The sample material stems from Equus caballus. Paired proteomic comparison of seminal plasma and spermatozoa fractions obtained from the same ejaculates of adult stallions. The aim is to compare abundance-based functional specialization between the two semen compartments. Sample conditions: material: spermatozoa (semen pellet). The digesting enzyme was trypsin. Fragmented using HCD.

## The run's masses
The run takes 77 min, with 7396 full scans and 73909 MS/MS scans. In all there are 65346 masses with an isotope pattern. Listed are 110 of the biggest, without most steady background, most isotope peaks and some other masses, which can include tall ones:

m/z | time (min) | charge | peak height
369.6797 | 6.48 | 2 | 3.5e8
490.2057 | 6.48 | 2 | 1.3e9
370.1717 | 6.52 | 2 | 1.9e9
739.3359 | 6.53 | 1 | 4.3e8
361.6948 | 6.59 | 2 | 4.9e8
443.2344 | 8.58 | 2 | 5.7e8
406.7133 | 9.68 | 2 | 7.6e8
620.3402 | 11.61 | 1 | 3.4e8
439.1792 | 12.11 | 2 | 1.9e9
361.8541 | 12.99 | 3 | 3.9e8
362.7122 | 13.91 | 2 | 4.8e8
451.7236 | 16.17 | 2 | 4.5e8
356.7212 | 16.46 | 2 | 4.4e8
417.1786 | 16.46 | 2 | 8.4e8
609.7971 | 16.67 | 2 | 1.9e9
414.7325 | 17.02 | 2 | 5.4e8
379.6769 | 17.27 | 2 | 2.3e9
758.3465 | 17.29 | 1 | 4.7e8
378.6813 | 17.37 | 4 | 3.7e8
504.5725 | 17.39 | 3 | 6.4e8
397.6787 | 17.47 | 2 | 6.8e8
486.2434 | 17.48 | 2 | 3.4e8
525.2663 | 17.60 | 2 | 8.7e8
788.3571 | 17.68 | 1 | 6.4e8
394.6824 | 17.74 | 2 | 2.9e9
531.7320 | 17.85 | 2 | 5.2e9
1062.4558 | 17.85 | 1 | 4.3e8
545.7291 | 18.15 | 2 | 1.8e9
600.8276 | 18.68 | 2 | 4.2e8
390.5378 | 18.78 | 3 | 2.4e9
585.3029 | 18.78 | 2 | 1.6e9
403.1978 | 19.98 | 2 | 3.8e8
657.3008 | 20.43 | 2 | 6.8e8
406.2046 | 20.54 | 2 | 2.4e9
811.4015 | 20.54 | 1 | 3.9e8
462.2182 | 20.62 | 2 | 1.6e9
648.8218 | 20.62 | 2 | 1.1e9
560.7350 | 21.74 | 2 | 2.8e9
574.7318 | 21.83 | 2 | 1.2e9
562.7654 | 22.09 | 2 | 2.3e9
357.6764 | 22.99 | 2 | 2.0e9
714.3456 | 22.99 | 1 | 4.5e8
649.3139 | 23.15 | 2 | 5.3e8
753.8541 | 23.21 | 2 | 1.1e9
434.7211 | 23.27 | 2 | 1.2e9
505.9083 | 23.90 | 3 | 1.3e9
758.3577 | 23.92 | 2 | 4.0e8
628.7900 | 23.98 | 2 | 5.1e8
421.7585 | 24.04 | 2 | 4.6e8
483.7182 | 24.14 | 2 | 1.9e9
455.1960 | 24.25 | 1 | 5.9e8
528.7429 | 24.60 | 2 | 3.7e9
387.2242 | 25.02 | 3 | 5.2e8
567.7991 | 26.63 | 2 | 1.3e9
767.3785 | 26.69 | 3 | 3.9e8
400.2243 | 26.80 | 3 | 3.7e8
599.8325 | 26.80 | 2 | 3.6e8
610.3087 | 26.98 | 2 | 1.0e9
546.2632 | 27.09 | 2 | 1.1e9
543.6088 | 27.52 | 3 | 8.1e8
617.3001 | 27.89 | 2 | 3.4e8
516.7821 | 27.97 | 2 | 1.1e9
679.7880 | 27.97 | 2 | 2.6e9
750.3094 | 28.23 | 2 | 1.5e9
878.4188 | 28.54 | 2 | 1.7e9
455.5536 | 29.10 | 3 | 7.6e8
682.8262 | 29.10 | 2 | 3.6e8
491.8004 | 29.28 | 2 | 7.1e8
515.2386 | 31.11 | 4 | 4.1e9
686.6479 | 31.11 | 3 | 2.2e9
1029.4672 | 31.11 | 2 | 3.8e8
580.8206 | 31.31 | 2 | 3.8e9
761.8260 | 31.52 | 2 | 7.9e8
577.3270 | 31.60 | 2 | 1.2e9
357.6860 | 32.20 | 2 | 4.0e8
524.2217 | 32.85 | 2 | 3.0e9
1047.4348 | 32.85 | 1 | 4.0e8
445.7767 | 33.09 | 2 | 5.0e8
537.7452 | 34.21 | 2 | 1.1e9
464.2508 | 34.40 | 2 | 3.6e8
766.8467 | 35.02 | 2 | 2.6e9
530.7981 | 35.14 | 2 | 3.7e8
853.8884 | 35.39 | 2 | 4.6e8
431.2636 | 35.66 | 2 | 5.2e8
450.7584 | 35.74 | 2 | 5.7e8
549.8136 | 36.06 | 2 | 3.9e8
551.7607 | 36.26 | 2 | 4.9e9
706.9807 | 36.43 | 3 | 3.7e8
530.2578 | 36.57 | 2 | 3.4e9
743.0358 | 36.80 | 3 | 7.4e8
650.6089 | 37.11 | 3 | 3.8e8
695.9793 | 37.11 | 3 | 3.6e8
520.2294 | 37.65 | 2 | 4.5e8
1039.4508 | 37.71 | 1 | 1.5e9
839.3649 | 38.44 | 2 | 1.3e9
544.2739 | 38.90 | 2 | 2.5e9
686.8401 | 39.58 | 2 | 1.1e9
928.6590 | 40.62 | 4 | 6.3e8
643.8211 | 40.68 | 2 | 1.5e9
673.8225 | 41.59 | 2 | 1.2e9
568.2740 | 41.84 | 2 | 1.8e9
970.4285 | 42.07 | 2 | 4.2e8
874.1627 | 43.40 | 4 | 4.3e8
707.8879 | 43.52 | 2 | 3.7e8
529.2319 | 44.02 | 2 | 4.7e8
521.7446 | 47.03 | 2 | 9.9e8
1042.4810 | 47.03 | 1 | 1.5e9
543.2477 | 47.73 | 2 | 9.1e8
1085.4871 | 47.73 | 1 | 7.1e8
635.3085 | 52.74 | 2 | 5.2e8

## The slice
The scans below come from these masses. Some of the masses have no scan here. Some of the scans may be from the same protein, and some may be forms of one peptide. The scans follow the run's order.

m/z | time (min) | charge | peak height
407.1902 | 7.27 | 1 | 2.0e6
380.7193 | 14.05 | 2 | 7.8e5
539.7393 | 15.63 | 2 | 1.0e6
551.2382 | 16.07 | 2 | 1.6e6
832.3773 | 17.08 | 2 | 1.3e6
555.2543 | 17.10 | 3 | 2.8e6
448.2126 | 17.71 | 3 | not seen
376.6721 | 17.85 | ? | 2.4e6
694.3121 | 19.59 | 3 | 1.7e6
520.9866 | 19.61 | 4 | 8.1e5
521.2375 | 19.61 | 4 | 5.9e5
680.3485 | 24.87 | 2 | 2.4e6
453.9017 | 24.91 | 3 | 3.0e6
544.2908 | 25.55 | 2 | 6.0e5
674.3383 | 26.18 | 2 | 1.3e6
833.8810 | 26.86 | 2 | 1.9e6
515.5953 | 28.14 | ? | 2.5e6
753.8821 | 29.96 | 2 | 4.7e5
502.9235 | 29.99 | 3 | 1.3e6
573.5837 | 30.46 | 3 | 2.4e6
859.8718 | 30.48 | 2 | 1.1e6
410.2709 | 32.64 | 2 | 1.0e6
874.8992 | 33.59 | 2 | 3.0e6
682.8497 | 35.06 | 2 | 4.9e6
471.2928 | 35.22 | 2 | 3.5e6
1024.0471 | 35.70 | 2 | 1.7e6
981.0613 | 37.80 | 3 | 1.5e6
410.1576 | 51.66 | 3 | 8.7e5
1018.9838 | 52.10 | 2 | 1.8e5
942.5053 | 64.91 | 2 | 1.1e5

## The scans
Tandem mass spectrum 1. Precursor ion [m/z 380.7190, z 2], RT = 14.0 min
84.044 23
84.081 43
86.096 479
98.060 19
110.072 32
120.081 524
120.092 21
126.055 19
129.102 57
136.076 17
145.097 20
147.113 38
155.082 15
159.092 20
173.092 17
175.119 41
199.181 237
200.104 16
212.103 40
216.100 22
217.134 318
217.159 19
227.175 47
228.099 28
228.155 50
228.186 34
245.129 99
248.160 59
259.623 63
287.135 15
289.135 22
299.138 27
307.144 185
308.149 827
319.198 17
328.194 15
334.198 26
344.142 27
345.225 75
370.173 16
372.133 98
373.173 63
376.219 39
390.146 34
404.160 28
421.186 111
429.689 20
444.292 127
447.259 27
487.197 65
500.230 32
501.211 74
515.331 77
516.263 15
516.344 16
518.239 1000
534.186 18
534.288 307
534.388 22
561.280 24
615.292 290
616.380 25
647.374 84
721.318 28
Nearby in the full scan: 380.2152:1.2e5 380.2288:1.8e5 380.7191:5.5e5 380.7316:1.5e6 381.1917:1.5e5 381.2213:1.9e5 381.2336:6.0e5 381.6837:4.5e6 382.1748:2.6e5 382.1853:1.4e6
What it could be: {"GSTAVGIR": "90%"}
Source protein: Proteasome subunit alpha type (PSMA8, A0A9L0SVS6)
Assignments:
| m/z | ion |
|---|---|
| 86.096 | imm. L/I |
| 444.292 | y4 |
| 515.331 | y5 |
| 345.225 | y3 |
| 175.119 | y1 |
| 228.099 | b3-18 |
| 299.138 | b4-18 |
| 616.380 | y6 |
| 328.194 | y3-17 |

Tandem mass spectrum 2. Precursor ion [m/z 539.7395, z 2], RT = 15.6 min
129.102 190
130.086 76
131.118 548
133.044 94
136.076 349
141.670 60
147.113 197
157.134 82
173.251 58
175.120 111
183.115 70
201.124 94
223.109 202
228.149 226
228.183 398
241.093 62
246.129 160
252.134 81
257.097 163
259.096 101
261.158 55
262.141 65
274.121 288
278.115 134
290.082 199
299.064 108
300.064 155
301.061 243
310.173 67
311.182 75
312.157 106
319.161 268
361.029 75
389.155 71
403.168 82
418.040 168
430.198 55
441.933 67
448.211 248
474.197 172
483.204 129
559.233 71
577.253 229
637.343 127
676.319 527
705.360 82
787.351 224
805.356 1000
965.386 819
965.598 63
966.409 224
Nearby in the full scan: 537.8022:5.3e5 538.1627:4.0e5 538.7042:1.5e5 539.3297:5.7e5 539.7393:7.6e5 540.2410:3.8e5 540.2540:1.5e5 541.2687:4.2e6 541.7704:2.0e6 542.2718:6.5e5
What it could be: {"LC[Carbamidomethyl]EVEEGDK": "80%", "IC[Carbamidomethyl]EVEEGDK": "15%"}
Source protein: Aldehyde dehydrogenase 1A1 (ALDH1A1, P15437)
Assignments for the first candidate:
| m/z | ion |
|---|---|
| 805.356 | y7 |
| 965.386 | y8 |
| 676.319 | y6 |
| 274.121 | b2 |
| 319.161 | y3 |
| 448.211 | y4 |
| 577.253 | y5 |
| 787.351 | y7-18 |
| 290.082 | int(C[Carbamidomethyl]E) |
| 147.113 | y1 |
| 129.102 | y1-18 |
| 474.197 | y8-18^2 |
| 246.129 | a2 |
| 483.204 | y8^2 |
| 259.096 | int(EE) |
| 133.044 | imm. C(cam) |
| 403.168 | b3 |
| 130.086 | y1-17 |
| 559.233 | y5-18 |
| 262.141 | y2 |
| 430.198 | y4-18 |

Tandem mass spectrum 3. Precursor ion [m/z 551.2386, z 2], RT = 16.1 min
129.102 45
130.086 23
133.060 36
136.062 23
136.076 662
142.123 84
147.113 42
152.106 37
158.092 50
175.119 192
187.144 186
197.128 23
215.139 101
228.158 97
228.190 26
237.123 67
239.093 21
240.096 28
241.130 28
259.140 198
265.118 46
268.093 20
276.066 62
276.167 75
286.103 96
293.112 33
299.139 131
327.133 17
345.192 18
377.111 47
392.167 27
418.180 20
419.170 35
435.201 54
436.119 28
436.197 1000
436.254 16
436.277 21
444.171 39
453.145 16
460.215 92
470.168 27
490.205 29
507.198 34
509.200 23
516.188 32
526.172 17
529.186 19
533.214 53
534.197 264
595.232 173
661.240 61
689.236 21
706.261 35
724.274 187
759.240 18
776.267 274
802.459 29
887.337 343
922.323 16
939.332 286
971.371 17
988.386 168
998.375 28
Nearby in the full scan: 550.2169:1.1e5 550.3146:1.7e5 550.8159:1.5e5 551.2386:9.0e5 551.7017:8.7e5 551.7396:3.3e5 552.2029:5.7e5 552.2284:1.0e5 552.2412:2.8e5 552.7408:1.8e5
What it could be: {"LTYEC[Carbamidomethyl]C[Carbamidomethyl]QK": "99%"}
Source protein: CD59 glycoprotein (CD59, A0A3Q2HYK8)
Assignments:
| m/z | ion |
|---|---|
| 136.076 | imm. Y |
| 887.337 | y6 |
| 724.274 | y5 |
| 187.144 | a2 |
| 595.232 | y4 |
| 988.386 | y7 |
| 215.139 | b2 |
| 435.201 | y3 |
| 129.102 | y1-18 |
| 147.113 | y1 |
| 444.171 | y6^2 |
| 706.261 | y5-18 |
| 130.086 | y1-17 |
| 197.128 | b2-18 |
| 453.145 | int(YEC[Carbamidomethyl]) |

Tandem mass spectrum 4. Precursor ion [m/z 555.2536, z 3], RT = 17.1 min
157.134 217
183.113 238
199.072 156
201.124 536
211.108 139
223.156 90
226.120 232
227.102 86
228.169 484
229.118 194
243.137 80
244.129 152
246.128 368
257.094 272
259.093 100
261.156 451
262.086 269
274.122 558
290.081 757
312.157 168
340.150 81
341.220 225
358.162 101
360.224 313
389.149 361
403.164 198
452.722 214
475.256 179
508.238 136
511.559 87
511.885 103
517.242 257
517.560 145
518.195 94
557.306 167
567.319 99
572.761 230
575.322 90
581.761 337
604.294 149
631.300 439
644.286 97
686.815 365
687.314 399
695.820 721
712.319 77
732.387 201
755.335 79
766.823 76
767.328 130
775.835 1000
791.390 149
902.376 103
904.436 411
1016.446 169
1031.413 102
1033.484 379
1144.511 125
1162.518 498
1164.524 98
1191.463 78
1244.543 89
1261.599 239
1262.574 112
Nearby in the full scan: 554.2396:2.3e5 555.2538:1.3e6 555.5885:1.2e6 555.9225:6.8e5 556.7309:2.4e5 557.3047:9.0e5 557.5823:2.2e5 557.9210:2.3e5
What it could be: {"LC[Carbamidomethyl]EVEEGDKEDVNK": "99%"}
Source protein: Aldehyde dehydrogenase 1A1 (ALDH1A1, P15437)
Assignments:
| m/z | ion |
|---|---|
| 775.835 | y13^2 |
| 290.081 | int(C[Carbamidomethyl]E) |
| 695.820 | y12^2 |
| 274.122 | b2 |
| 201.124 | int(EV-28) |
| 1162.518 | y10 |
| 261.156 | y2 |
| 631.300 | y11^2 |
| 904.436 | y8 |
| 687.314 | y12-17^2 |
| 1033.484 | y9 |
| 246.128 | a2 |
| 686.815 | y12-18^2 |
| 389.149 | int(C[Carbamidomethyl]EV) |
| 581.761 | y10^2 |
| 360.224 | y3 |
| 262.086 | int(C[Carbamidomethyl]E-28) |
| 517.242 | y9^2 |
| 1261.599 | y11 |
| 572.761 | y10-18^2 |
| 452.722 | y8^2 |
| 732.387 | y6 |
| 403.164 | b3 |
| 229.118 | int(EV) |
| 475.256 | y4 |
| 1016.446 | y9-17 |
| 244.129 | y2-17 |
| 604.294 | y5 |
| 517.560 | y13^3 |
| 211.108 | int(EV-18) |
| 508.238 | y9-18^2 |
| 767.328 | y13-17^2 |
| 1144.511 | y10-18 |
| 358.162 | int(EVE) |
| 259.093 | int(EE) |
| 518.195 | int(C[Carbamidomethyl]EVE) |
| 340.150 | int(EVE-18) |
| 766.823 | y13-18^2 |

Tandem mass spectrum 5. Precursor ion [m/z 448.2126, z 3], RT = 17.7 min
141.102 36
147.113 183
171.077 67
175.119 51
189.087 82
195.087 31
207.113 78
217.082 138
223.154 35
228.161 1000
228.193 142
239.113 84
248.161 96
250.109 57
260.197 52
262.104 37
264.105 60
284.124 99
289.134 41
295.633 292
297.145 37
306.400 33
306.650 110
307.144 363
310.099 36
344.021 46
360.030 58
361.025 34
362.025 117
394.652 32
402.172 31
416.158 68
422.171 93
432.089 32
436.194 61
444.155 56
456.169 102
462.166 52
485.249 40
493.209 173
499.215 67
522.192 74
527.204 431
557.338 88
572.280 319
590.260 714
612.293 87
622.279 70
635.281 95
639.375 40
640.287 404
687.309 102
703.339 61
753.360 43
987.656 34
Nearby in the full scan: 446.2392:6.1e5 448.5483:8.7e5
What it could be: {"THGC[Carbamidomethyl]AILPADC[Carbamidomethyl]K": "99%"}
Source protein: Beta-defensin 33 (A0A9L0SY53)
Assignments:
| m/z | ion |
|---|---|
| 590.260 | y5 |
| 527.204 | b5 |
| 640.287 | b6 |
| 307.144 | y2 |
| 295.633 | y5^2 |
| 147.113 | y1 |
| 493.209 | y4 |
| 456.169 | b4 |
| 284.124 | int(PAD) |
| 422.171 | y3 |
| 612.293 | y11-18^2 |
| 239.113 | b2 |
| 622.279 | b6-18 |
| 703.339 | y6 |
| 264.105 | b5^2 |
| 444.155 | int(PADC[Carbamidomethyl]) |
| 753.360 | b7 |
| 289.134 | y2-18 |
| 195.087 | int(HG) |

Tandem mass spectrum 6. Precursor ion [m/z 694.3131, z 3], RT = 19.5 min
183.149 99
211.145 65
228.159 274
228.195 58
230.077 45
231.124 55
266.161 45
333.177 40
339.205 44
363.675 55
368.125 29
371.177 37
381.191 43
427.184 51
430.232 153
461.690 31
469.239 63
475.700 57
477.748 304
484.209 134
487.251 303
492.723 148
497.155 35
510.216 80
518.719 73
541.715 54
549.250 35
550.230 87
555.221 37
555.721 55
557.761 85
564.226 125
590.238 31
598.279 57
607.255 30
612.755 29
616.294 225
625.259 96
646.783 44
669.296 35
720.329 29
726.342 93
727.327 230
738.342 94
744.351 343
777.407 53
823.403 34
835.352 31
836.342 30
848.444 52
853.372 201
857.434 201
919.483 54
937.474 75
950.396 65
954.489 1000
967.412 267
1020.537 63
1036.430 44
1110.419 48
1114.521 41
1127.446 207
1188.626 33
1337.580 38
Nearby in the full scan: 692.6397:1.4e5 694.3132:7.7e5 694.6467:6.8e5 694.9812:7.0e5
What it could be: {"KHDEDIDNC[Carbamidomethyl]PLQEGPGEK": "99%"}
Source protein: Cystatin domain-containing protein (A0A9L0TTU1)
Assignments:
| m/z | ion |
|---|---|
| 954.489 | y9 |
| 744.351 | y7 |
| 477.748 | y9^2 |
| 487.251 | y5 |
| 967.412 | b8 |
| 727.327 | y7-17 |
| 616.294 | y6 |
| 1127.446 | b9 |
| 853.372 | b7 |
| 857.434 | y8 |
| 430.232 | y4 |
| 484.209 | b8^2 |
| 564.226 | b9^2 |
| 183.149 | int(PL-28) |
| 625.259 | b5 |
| 738.342 | b6 |
| 726.342 | y7-18 |
| 557.761 | y10^2 |
| 211.145 | int(PL) |
| 469.239 | y5-18 |
| 475.700 | b8-17^2 |
| 598.279 | y6-18 |
| 363.675 | y7-18^2 |
| 427.184 | b7^2 |
| 1110.419 | b9-17 |
| 230.077 | int(DN) |
| 266.161 | b2 |
| 339.205 | int(PLQ) |
| 381.191 | b3 |
| 1114.521 | y10 |
| 333.177 | y3 |
| 1337.580 | b11 |
| 555.221 | b9-18^2 |
| 371.177 | int(C[Carbamidomethyl]PL) |
| 549.250 | y10-17^2 |
| 669.296 | b11^2 |
| 835.352 | b7-18 |
| 836.342 | b7-17 |
| 612.755 | b10^2 |
| 720.329 | b6-18 |
Probably mixed in: M[Oxidation]GYTAAGTSTNGLK, 2+, precursor 694.33. Ions: b3 368.125, y8 777.407, y9 848.444, y10 919.483, y11 1020.537

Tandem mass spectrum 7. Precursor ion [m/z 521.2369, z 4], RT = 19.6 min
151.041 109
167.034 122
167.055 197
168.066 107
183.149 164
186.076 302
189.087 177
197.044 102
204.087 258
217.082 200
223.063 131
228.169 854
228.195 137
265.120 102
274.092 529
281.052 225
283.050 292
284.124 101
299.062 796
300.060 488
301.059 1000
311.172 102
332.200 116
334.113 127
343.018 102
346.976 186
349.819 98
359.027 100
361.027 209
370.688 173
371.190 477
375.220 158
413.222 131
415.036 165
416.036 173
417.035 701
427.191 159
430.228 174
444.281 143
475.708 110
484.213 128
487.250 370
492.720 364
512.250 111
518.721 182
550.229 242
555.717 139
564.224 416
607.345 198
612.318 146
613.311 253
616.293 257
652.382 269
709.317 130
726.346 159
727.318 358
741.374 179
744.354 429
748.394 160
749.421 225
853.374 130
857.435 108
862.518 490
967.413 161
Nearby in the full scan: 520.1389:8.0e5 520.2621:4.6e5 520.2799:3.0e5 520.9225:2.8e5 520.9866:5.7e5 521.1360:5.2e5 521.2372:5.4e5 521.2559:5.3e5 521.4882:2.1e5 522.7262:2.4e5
What it could be: {"KHDEDIDNC[Carbamidomethyl]PLQEGPGEK with an M+1 precursor": "90%"}
Source protein: Cystatin domain-containing protein (A0A9L0TTU1)
Assignments:
| m/z | ion |
|---|---|
| 744.354 | y7 |
| 564.224 | b9^2 |
| 487.250 | y5 |
| 727.318 | y7-17 |
| 616.293 | y6 |
| 430.228 | y4 |
| 967.413 | b8 |
| 427.191 | b7^2 |
| 726.346 | y7-18 |
| 555.717 | b9-17^2 |
| 853.374 | b7 |
| 484.213 | b8^2 |
| 857.435 | y8 |

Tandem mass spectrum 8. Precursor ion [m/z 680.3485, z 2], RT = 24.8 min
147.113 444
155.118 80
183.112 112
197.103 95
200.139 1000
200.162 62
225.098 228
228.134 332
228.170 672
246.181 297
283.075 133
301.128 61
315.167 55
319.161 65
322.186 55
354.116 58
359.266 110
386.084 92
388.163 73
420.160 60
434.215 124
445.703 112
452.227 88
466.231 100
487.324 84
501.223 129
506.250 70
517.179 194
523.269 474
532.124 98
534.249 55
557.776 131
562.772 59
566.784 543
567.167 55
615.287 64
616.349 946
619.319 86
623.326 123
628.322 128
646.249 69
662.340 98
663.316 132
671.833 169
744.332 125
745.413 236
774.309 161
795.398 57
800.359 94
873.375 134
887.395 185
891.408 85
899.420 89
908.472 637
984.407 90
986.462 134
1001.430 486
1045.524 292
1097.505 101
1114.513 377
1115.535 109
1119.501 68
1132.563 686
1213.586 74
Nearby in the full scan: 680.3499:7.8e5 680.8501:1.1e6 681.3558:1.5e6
What it could be: {"NISHYEEQLVK": "99%"}
Source protein: cAMP-dependent protein kinase type II-alpha regulatory subunit (PRKAR2A, A0A3Q2GUY5)
Assignments:
| m/z | ion |
|---|---|
| 200.139 | a2 |
| 1132.563 | y9 |
| 228.170 | y2-18 |
| 908.472 | y7 |
| 566.784 | y9^2 |
| 1001.430 | b8 |
| 523.269 | y8^2 |
| 147.113 | y1 |
| 1114.513 | b9 |
| 228.134 | b2 |
| 246.181 | y2 |
| 1045.524 | y8 |
| 745.413 | y6 |
| 225.098 | int(SH) |
| 671.833 | precursor-17^2 |
| 873.375 | b7 |
| 557.776 | y9-18^2 |
| 501.223 | b8^2 |
| 744.332 | b6 |
| 434.215 | b4-18 |
| 623.326 | y10^2 |
| 359.266 | y3 |
| 1115.535 | y9-17 |
| 197.103 | int(SH-28) |
| 984.407 | b8-17 |
| 452.227 | b4 |
| 487.324 | y4 |
| 1213.586 | b10 |
| 388.163 | int(SHY) |
| 615.287 | b5 |
| 301.128 | int(HY) |
| 315.167 | b3 |

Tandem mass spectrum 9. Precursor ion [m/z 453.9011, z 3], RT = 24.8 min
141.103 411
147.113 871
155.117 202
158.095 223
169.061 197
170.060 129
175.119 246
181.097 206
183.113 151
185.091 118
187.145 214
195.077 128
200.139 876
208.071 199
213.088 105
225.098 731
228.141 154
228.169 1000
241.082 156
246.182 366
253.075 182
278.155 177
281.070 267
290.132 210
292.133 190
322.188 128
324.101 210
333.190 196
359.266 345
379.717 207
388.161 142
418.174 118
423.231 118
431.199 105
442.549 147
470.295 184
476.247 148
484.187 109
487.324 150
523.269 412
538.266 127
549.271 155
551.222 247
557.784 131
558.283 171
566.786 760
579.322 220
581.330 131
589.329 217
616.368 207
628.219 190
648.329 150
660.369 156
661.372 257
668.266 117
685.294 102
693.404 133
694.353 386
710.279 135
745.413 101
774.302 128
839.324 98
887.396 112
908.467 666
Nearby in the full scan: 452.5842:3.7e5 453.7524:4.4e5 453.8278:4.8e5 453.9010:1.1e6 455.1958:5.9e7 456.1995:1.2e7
The same neutral mass as scan 8, at another charge and at about the same time. Shared peaks include scan 8's y1, y2, y3, y4, y6, y7, y8^2 and y9^2.
What it could be: {"NISHYEEQLVK": "99%"}
Source protein: cAMP-dependent protein kinase type II-alpha regulatory subunit (PRKAR2A, A0A3Q2GUY5)
Assignments:
| m/z | ion |
|---|---|
| 228.169 | y2-18 |
| 200.139 | a2 |
| 147.113 | y1 |
| 566.786 | y9^2 |
| 908.467 | y7 |
| 523.269 | y8^2 |
| 246.182 | y2 |
| 359.266 | y3 |
| 616.368 | y5 |
| 470.295 | y4-17 |
| 558.283 | y9-18^2 M+1 |
| 487.324 | y4 |
| 388.161 | int(SHY) |
| 557.784 | y9-18^2 |
| 745.413 | y6 |

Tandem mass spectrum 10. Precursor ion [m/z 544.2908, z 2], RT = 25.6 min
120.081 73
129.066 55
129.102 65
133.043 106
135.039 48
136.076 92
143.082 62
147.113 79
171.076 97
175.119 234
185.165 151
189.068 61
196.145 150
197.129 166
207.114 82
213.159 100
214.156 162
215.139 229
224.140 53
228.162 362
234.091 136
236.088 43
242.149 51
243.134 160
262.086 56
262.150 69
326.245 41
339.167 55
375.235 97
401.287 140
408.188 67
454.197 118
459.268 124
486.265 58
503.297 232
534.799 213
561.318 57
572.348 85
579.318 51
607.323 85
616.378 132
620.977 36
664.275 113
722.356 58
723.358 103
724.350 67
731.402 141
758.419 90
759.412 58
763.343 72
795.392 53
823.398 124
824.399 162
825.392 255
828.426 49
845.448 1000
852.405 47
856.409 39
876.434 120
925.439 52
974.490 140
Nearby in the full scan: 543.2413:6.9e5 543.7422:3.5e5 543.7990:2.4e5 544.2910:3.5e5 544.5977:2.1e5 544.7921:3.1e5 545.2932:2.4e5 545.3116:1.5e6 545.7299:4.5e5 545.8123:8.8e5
What it could be: {"IESGELGLNR": "99%"}
Source protein: EF-hand calcium binding domain 14 (EFCAB14, F6WM19)
Assignments:
| m/z | ion |
|---|---|
| 845.448 | y8 |
| 175.119 | y1 |
| 215.139 | a2 |
| 243.134 | b2 |
| 974.490 | y9 |
| 459.268 | y4 |
| 758.419 | y7 |
| 572.348 | y5 |
| 828.426 | y8-17 |

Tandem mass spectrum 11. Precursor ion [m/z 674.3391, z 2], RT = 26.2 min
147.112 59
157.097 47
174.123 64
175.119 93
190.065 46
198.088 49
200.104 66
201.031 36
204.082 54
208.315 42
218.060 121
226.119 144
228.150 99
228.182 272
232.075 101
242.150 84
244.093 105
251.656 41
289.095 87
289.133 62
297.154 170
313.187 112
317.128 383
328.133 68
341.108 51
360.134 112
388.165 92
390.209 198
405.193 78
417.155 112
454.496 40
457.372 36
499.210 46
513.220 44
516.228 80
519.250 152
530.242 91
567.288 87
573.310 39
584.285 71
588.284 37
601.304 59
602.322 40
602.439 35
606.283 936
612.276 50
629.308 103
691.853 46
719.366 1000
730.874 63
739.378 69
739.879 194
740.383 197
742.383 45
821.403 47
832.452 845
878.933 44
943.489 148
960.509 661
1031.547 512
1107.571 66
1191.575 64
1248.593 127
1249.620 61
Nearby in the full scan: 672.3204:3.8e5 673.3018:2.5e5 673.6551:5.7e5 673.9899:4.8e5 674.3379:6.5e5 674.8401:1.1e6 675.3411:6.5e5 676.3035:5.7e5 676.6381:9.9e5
What it could be: {"VGC[Carbamidomethyl]AQLLSESQR": "99%"}
Source protein: Dipeptidyl peptidase 2 (DPP7, F6YP32)
Assignments:
| m/z | ion |
|---|---|
| 719.366 | y6 |
| 606.283 | y5 |
| 832.452 | y7 |
| 960.509 | y8 |
| 1031.547 | y9 |
| 317.128 | b3 |
| 390.209 | y3 |
| 519.250 | y4 |
| 943.489 | y8-17 |
| 1248.593 | y11 |
| 218.060 | int(GC[Carbamidomethyl]) |
| 360.134 | int(C[Carbamidomethyl]AQ) |
| 417.155 | int(GC[Carbamidomethyl]AQ) |
| 313.187 | int(AQL) |
| 629.308 | b6 |
| 232.075 | int(C[Carbamidomethyl]A) |
| 175.119 | y1 |
| 388.165 | b4 |
| 289.095 | int(GC[Carbamidomethyl]A) |
| 242.150 | int(QL) |
| 516.228 | b5 |
| 200.104 | int(AQ) |
| 1191.575 | y10 |
| 289.133 | a3 |
| 204.082 | int(C[Carbamidomethyl]A-28) |
| 612.276 | b6-17 |
| 157.097 | b2 |
| 190.065 | int(GC[Carbamidomethyl]-28) |
| 742.383 | b7 |

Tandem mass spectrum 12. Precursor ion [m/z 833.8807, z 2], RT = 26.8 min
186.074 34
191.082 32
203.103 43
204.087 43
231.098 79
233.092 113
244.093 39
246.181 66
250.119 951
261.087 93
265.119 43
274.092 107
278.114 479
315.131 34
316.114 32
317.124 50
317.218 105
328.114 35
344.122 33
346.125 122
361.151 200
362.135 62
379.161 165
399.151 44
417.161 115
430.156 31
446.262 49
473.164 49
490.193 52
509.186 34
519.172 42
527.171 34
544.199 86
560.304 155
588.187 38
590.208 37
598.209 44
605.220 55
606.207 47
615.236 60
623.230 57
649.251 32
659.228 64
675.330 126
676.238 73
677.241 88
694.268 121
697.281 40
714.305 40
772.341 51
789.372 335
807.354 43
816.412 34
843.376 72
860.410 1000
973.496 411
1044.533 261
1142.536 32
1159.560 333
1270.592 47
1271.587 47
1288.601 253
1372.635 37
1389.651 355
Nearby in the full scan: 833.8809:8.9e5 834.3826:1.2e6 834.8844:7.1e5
What it could be: {"NYTEDAIANDNEAVK": "99%"}
Source protein: Proteasome subunit alpha type (PSMA8, A0A9L0SVS6)
Assignments:
| m/z | ion |
|---|---|
| 860.410 | y8 |
| 250.119 | a2 |
| 278.114 | b2 |
| 973.496 | y9 |
| 1389.651 | y13 |
| 789.372 | y7 |
| 1159.560 | y11 |
| 1044.533 | y10 |
| 1288.601 | y12 |
| 361.151 | b3-18 |
| 379.161 | b3 |
| 560.304 | y5 |
| 675.330 | y6 |
| 346.125 | int(TED) |
| 694.268 | b6 |
| 417.161 | int(TEDA) |
| 317.218 | y3 |
| 261.087 | b2-17 |
| 677.241 | b6-17 |
| 231.098 | int(TE) |
| 246.181 | y2 |
| 362.135 | b3-17 |
| 623.230 | b5 |
| 605.220 | b5-18 |
| 490.193 | b4-18 |
| 772.341 | y7-17 |
| 446.262 | y4 |
| 473.164 | int(NDNE) |
| 1270.592 | y12-18 |
| 1271.587 | y12-18 M+1 |
| 606.207 | b5-17 |
| 265.119 | int(YT) |
| 807.354 | b7 |
| 203.103 | int(TE-28) |
| 244.093 | int(NE) |
| 1372.635 | y13-17 |
| 328.114 | int(TED-18) |
| 509.186 | int(YTED) |
| 315.131 | int(NEA) |
| 344.122 | int(NDN) |
| 316.114 | int(EDA) |
| 1142.536 | y11-17 |
| 430.156 | int(DNEA) |

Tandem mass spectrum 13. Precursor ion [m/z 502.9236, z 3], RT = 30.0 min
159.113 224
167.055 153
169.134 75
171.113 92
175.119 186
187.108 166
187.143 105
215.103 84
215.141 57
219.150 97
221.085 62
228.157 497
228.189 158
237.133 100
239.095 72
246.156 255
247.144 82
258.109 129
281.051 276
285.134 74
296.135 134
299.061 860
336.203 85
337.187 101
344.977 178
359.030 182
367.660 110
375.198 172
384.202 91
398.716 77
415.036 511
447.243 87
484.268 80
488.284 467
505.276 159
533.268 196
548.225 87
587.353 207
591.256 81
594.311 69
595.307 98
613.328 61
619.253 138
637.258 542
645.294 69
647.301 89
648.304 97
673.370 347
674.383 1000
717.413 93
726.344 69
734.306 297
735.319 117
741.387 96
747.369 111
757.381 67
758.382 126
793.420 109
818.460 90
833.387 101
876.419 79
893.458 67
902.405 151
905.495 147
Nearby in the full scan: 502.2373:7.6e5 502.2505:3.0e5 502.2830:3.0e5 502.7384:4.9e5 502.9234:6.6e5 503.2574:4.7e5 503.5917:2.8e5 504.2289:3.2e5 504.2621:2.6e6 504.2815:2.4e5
What it could be: {"ASHPEDPVSVLEAR": "99%"}
Source protein: Dipeptidyl peptidase 2 (DPP7, F6YP32)
Assignments:
| m/z | ion |
|---|---|
| 674.383 | y6 |
| 637.258 | b6 |
| 488.284 | y4 |
| 734.306 | b7 |
| 246.156 | y2 |
| 587.353 | y5 |
| 175.119 | y1 |
| 375.198 | y3 |
| 902.405 | b9-18 |
| 619.253 | b6-18 |
| 296.135 | b3 |
| 367.660 | b7^2 |
| 833.387 | b8 |
| 484.268 | y9-18^2 |

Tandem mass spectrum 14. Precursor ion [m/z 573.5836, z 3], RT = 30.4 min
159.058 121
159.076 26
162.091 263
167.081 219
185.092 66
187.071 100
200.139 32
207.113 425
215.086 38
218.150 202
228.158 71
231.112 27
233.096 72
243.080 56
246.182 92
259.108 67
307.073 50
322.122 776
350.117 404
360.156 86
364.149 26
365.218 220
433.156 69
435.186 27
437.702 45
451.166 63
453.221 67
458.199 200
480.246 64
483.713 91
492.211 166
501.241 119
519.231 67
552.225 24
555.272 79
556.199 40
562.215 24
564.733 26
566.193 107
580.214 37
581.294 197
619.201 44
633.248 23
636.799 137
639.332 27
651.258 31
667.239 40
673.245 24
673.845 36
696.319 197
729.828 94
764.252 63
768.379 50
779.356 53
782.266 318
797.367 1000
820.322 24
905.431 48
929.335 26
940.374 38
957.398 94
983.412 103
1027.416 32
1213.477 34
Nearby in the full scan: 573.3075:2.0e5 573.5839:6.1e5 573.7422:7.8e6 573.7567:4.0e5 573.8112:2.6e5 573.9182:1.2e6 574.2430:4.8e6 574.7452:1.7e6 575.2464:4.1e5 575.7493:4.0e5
What it could be: {"EMGEYGFHEYTEVK": "90%"}
Source protein: Aldehyde dehydrogenase 1A1 (ALDH1A1, P15437)
Assignments:
| m/z | ion |
|---|---|
| 636.799 | y10^2 |
| 729.828 | y12^2 |
| 246.182 | y2 |
| 555.272 | y9^2 |
| 233.096 | a2 |
| 453.221 | y7^2 |
| 243.080 | b2-18 |
| 768.379 | y6 |
| 905.431 | y7 |
| 667.239 | b6 |
| 639.332 | y5 |

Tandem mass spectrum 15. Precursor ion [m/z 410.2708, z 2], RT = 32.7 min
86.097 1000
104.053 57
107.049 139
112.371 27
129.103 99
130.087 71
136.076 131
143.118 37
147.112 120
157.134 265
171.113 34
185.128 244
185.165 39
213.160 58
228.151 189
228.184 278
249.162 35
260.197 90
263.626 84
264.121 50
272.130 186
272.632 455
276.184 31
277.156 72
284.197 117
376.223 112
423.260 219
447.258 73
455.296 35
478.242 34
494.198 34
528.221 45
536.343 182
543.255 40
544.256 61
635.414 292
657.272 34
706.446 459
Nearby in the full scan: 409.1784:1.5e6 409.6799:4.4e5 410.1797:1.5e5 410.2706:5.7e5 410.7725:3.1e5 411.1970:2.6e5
What it could be: {"IAVLYLK": "99%"}
Source protein: ADAM metallopeptidase domain 28 (ADAM28, A0A3Q2HRW3)
Assignments:
| m/z | ion |
|---|---|
| 86.097 | imm. L/I |
| 706.446 | y6 |
| 635.414 | y5 |
| 157.134 | a2 |
| 185.128 | b2 |
| 423.260 | y3 |
| 536.343 | y4 |
| 136.076 | imm. Y |
| 147.112 | y1 |
| 284.197 | b3 |
| 376.223 | int(VLY) |
| 129.103 | y1-18 |
| 260.197 | y2 |
| 447.258 | int(AVLY) |
| 277.156 | int(LY) |
| 130.087 | y1-17 |
| 213.160 | int(VL) |
| 185.165 | int(VL-28) |
| 143.118 | int(AV-28) |
| 249.162 | int(LY-28) |
| 171.113 | int(AV) |

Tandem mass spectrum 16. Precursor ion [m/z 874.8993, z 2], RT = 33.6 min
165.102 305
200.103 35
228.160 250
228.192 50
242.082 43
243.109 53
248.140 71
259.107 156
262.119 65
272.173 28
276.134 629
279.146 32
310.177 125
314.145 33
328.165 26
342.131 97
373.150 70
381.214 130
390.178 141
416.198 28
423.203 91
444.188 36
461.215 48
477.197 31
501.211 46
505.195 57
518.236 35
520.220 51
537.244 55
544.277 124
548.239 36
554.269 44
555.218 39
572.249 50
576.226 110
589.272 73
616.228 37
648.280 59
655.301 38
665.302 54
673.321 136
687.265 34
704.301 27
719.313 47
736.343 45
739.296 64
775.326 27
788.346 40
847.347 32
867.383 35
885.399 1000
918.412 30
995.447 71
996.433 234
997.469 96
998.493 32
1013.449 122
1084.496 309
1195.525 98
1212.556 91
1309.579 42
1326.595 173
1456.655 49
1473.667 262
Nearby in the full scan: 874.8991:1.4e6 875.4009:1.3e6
What it could be: {"FQFNQAQPDEYAYK": "99%"}
Source protein: Cystatin domain-containing protein (A0A9L0TTU1)
Assignments:
| m/z | ion |
|---|---|
| 885.399 | y7 |
| 276.134 | b2 |
| 1084.496 | y9 |
| 1473.667 | y12 |
| 996.433 | y8-17 |
| 1326.595 | y11 |
| 259.107 | b2-17 |
| 390.178 | int(QFN) |
| 673.321 | y5 |
| 381.214 | y3 |
| 310.177 | y2 |
| 544.277 | y4 |
| 1013.449 | y8 |
| 1195.525 | y10-17 |
| 342.131 | int(PDE) |
| 423.203 | b3 |
| 1212.556 | y10 |
| 995.447 | y8-18 |
| 248.140 | a2 |
| 262.119 | int(FN) |
| 739.296 | int(PDEYAY) |
| 648.280 | b5-17 |
| 505.195 | int(PDEY) |
| 537.244 | b4 |
| 665.302 | b5 |
| 243.109 | int(NQ) |
| 520.220 | b4-17 |
| 461.215 | int(FNQA) |
| 719.313 | b6-17 |
| 736.343 | b6 |
| 1309.579 | y11-17 |
| 788.346 | y6 |
| 867.383 | y7-18 |
| 200.103 | int(QA) |
| 518.236 | int(QFNQ) |
| 314.145 | int(NQA) |
| 328.165 | int(QAQ) |

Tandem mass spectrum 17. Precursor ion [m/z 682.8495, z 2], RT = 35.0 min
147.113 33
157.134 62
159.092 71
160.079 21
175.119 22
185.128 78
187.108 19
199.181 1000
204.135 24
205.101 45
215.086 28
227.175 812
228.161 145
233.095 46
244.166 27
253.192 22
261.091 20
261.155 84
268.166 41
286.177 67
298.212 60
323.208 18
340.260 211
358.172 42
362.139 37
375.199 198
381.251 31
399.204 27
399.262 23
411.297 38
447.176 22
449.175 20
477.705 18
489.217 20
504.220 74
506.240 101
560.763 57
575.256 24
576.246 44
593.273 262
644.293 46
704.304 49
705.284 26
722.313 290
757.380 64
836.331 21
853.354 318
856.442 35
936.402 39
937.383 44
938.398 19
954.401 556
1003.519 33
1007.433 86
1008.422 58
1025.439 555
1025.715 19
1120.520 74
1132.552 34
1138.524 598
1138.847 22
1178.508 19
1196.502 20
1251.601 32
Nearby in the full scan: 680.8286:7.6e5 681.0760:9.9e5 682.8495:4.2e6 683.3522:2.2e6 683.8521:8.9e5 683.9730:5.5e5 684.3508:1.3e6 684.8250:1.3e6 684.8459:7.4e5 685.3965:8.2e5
What it could be: {"LILATMESMNGGK": "99%"}
Source protein: Aldehyde dehydrogenase 1A1 (ALDH1A1, P15437)
Assignments:
| m/z | ion |
|---|---|
| 199.181 | a2 |
| 227.175 | b2 |
| 1138.524 | y11 |
| 954.401 | y9 |
| 1025.439 | y10 |
| 853.354 | y8 |
| 722.313 | y7 |
| 593.273 | y6 |
| 340.260 | b3 |
| 375.199 | y4 |
| 506.240 | y5 |
| 1007.433 | y10-18 |
| 261.155 | y3 |
| 185.128 | int(LA) |
| 1120.520 | y11-18 |
| 504.220 | y10-18^2 |
| 286.177 | int(LAT) |
| 157.134 | int(LA-28) |
| 298.212 | int(ILA) |
| 1008.422 | y10-17 |
| 560.763 | y11-18^2 |
| 704.304 | y7-18 |
| 233.095 | int(TM) |
| 205.101 | int(TM-28) |
| 576.246 | y6-17 |
| 937.383 | y9-17 |
| 358.172 | y4-17 |
| 268.166 | int(LAT-18) |
| 411.297 | b4 |
| 362.139 | int(TME) |
| 147.113 | y1 |
| 1251.601 | y12 |
| 215.086 | int(TM-18) |
| 705.284 | y7-17 |
| 204.135 | y2 |
| 575.256 | y6-18 |
| 399.262 | int(ILAT) |
| 836.331 | y8-17 |
| 489.217 | y5-17 |
| 261.091 | int(ME) |
| 187.108 | y2-17 |
| 477.705 | y9^2 |

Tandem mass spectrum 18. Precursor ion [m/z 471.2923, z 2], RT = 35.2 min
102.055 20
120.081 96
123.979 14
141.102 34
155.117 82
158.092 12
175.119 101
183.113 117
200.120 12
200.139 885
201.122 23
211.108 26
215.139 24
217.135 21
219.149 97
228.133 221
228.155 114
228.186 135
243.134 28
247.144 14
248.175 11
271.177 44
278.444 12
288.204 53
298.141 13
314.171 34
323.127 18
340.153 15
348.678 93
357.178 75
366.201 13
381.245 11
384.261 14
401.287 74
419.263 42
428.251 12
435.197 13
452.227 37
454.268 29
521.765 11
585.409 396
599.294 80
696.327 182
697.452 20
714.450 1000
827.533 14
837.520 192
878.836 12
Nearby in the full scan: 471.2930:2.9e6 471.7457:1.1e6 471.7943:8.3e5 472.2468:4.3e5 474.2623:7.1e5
What it could be: {"NIQ[Deamidated]LAIIR": "99%"}
Source protein: Proteasome subunit alpha type (PSMA8, A0A9L0SVS6)
Assignments:
| m/z | ion |
|---|---|
| 714.450 | y6 |
| 200.139 | a2 |
| 585.409 | y5 |
| 228.133 | b2 |
| 228.155 | y4-17^2 |
| 175.119 | y1 |
| 357.178 | b3 |
| 401.287 | y3 |
| 288.204 | y2 |
| 271.177 | y2-17 |
| 314.171 | int(Q[Deamidated]LA) |
| 243.134 | int(IQ[Deamidated]) |
| 211.108 | b2-17 |
| 215.139 | int(IQ[Deamidated]-28) |
| 340.153 | b3-17 |
| 827.533 | y7 |
| 384.261 | y3-17 |
| 158.092 | y1-17 |

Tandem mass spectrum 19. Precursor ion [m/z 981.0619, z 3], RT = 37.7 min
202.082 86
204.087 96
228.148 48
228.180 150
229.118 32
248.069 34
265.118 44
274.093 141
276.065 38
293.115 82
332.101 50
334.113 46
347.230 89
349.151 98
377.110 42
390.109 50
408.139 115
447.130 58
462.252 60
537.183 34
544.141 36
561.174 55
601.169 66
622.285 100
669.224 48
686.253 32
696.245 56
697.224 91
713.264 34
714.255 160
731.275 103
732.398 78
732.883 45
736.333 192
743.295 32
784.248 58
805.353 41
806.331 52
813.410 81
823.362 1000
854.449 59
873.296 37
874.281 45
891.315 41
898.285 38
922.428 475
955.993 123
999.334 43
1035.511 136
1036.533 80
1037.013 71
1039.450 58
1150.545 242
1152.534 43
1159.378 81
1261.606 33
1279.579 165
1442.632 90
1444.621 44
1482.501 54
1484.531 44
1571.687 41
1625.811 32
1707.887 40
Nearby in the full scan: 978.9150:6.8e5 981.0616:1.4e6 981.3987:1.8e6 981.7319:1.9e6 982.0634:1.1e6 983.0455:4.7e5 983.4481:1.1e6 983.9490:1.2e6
What it could be: no reliable match

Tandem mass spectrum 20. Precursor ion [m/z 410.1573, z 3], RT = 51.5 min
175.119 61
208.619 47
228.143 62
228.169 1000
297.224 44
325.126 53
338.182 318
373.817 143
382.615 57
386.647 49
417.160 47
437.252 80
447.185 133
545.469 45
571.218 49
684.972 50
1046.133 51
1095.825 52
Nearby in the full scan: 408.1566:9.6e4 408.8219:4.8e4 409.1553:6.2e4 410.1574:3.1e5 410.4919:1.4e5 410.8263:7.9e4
What it could be: not identified

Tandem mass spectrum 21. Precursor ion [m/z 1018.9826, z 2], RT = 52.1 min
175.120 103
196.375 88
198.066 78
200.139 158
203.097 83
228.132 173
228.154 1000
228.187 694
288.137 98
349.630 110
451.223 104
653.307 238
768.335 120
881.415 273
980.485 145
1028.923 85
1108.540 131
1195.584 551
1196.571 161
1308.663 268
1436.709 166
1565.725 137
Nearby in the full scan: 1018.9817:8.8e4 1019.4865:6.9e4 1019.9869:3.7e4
What it could be: {"NLDEEQLSQVLDAMFER": "99%"}
Source protein: cAMP-dependent protein kinase type II-alpha regulatory subunit (PRKAR2A, A0A3Q2GUY5)
Assignments:
| m/z | ion |
|---|---|
| 1195.584 | y10 |
| 881.415 | y7 |
| 1308.663 | y11 |
| 653.307 | y5 |
| 228.132 | b2 |
| 1436.709 | y12 |
| 200.139 | a2 |
| 980.485 | y8 |
| 1108.540 | y9 |
| 768.335 | y6 |
| 451.223 | y3 |
| 175.120 | y1 |

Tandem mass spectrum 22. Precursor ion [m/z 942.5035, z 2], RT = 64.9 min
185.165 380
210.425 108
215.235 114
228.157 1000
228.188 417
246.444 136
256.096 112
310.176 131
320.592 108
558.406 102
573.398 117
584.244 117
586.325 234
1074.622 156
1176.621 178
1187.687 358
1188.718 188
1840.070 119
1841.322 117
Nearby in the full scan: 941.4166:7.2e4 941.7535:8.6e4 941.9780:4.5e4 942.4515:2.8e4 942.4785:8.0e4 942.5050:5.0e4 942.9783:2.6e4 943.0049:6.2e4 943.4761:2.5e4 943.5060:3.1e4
What it could be: {"ADSFYIIESGEVSILIK": "90%"}
Source protein: cAMP-dependent protein kinase type II-alpha regulatory subunit (PRKAR2A, A0A3Q2GUY5)
Assignments:
| m/z | ion |
|---|---|
| 1187.687 | y11 |
| 1074.622 | y10 |
| 573.398 | y5 |
| 584.244 | b5 |
| 256.096 | b3-18 |

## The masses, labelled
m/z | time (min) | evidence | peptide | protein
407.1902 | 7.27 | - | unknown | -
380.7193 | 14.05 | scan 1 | GSTAVGIR | PSMA8
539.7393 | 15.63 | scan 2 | LC[Carbamidomethyl]EVEEGDK (I or L uncertain) | ALDH1A1
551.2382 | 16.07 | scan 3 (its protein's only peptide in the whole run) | LTYEC[Carbamidomethyl]C[Carbamidomethyl]QK | CD59 (rests on one peptide)
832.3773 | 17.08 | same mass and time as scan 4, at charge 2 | LC[Carbamidomethyl]EVEEGDKEDVNK | ALDH1A1
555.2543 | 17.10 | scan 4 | LC[Carbamidomethyl]EVEEGDKEDVNK | ALDH1A1
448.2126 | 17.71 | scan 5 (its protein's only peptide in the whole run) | THGC[Carbamidomethyl]AILPADC[Carbamidomethyl]K | Beta-defensin 33 (A0A9L0SY53) (rests on one peptide)
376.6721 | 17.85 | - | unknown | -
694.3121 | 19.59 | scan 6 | KHDEDIDNC[Carbamidomethyl]PLQEGPGEK | Cystatin domain-containing protein (A0A9L0TTU1)
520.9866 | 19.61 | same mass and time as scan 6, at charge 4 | KHDEDIDNC[Carbamidomethyl]PLQEGPGEK | Cystatin domain-containing protein (A0A9L0TTU1)
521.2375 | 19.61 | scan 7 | KHDEDIDNC[Carbamidomethyl]PLQEGPGEK with an M+1 precursor | Cystatin domain-containing protein (A0A9L0TTU1)
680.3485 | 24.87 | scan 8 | NISHYEEQLVK | PRKAR2A
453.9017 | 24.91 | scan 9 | NISHYEEQLVK | PRKAR2A
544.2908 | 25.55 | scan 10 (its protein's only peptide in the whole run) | IESGELGLNR | EFCAB14 (rests on one peptide)
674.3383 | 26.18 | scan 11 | VGC[Carbamidomethyl]AQLLSESQR | DPP7
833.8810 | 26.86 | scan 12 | NYTEDAIANDNEAVK | PSMA8
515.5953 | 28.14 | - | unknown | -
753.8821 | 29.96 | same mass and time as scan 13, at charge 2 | ASHPEDPVSVLEAR | DPP7
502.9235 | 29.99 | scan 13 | ASHPEDPVSVLEAR | DPP7
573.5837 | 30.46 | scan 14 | EMGEYGFHEYTEVK | ALDH1A1
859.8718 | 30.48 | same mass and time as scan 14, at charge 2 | EMGEYGFHEYTEVK | ALDH1A1
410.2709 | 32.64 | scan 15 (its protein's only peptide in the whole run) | IAVLYLK | ADAM28 (rests on one peptide)
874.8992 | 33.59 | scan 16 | FQFNQAQPDEYAYK | Cystatin domain-containing protein (A0A9L0TTU1)
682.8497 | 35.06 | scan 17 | LILATMESMNGGK | ALDH1A1
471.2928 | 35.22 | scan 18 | NIQ[Deamidated]LAIIR | PSMA8
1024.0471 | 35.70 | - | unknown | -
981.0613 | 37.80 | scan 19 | unknown | -
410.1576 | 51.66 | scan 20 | unknown | -
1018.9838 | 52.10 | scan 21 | NLDEEQLSQVLDAMFER | PRKAR2A
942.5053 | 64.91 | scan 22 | ADSFYIIESGEVSILIK | PRKAR2A

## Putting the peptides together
- Scans 1, 12 and 18: 3 peptides of Proteasome subunit alpha type (PSMA8, A0A9L0SVS6). These scans cover residues 31-38, 177-191 and 207-214 of its 250 residues.
- Scans 2, 4, 14 and 17: 4 peptides of Aldehyde dehydrogenase 1A1 (ALDH1A1, P15437). These scans cover residues 49-62, 101-113 and 477-490 of its 501 residues.
- Scans 6, 7 and 16: 2 peptides of Cystatin domain-containing protein (A0A9L0TTU1). These scans cover residues 70-83 and 112-129 of its 191 residues.
- Scans 8, 9, 21 and 22: 3 peptides of cAMP-dependent protein kinase type II-alpha regulatory subunit (PRKAR2A, A0A3Q2GUY5). These scans cover residues 148-164, 301-317 and 387-397 of its 410 residues.
- Scans 11 and 13: 2 peptides of Dipeptidyl peptidase 2 (DPP7, F6YP32). These scans cover residues 291-302 and 449-462 of its 492 residues.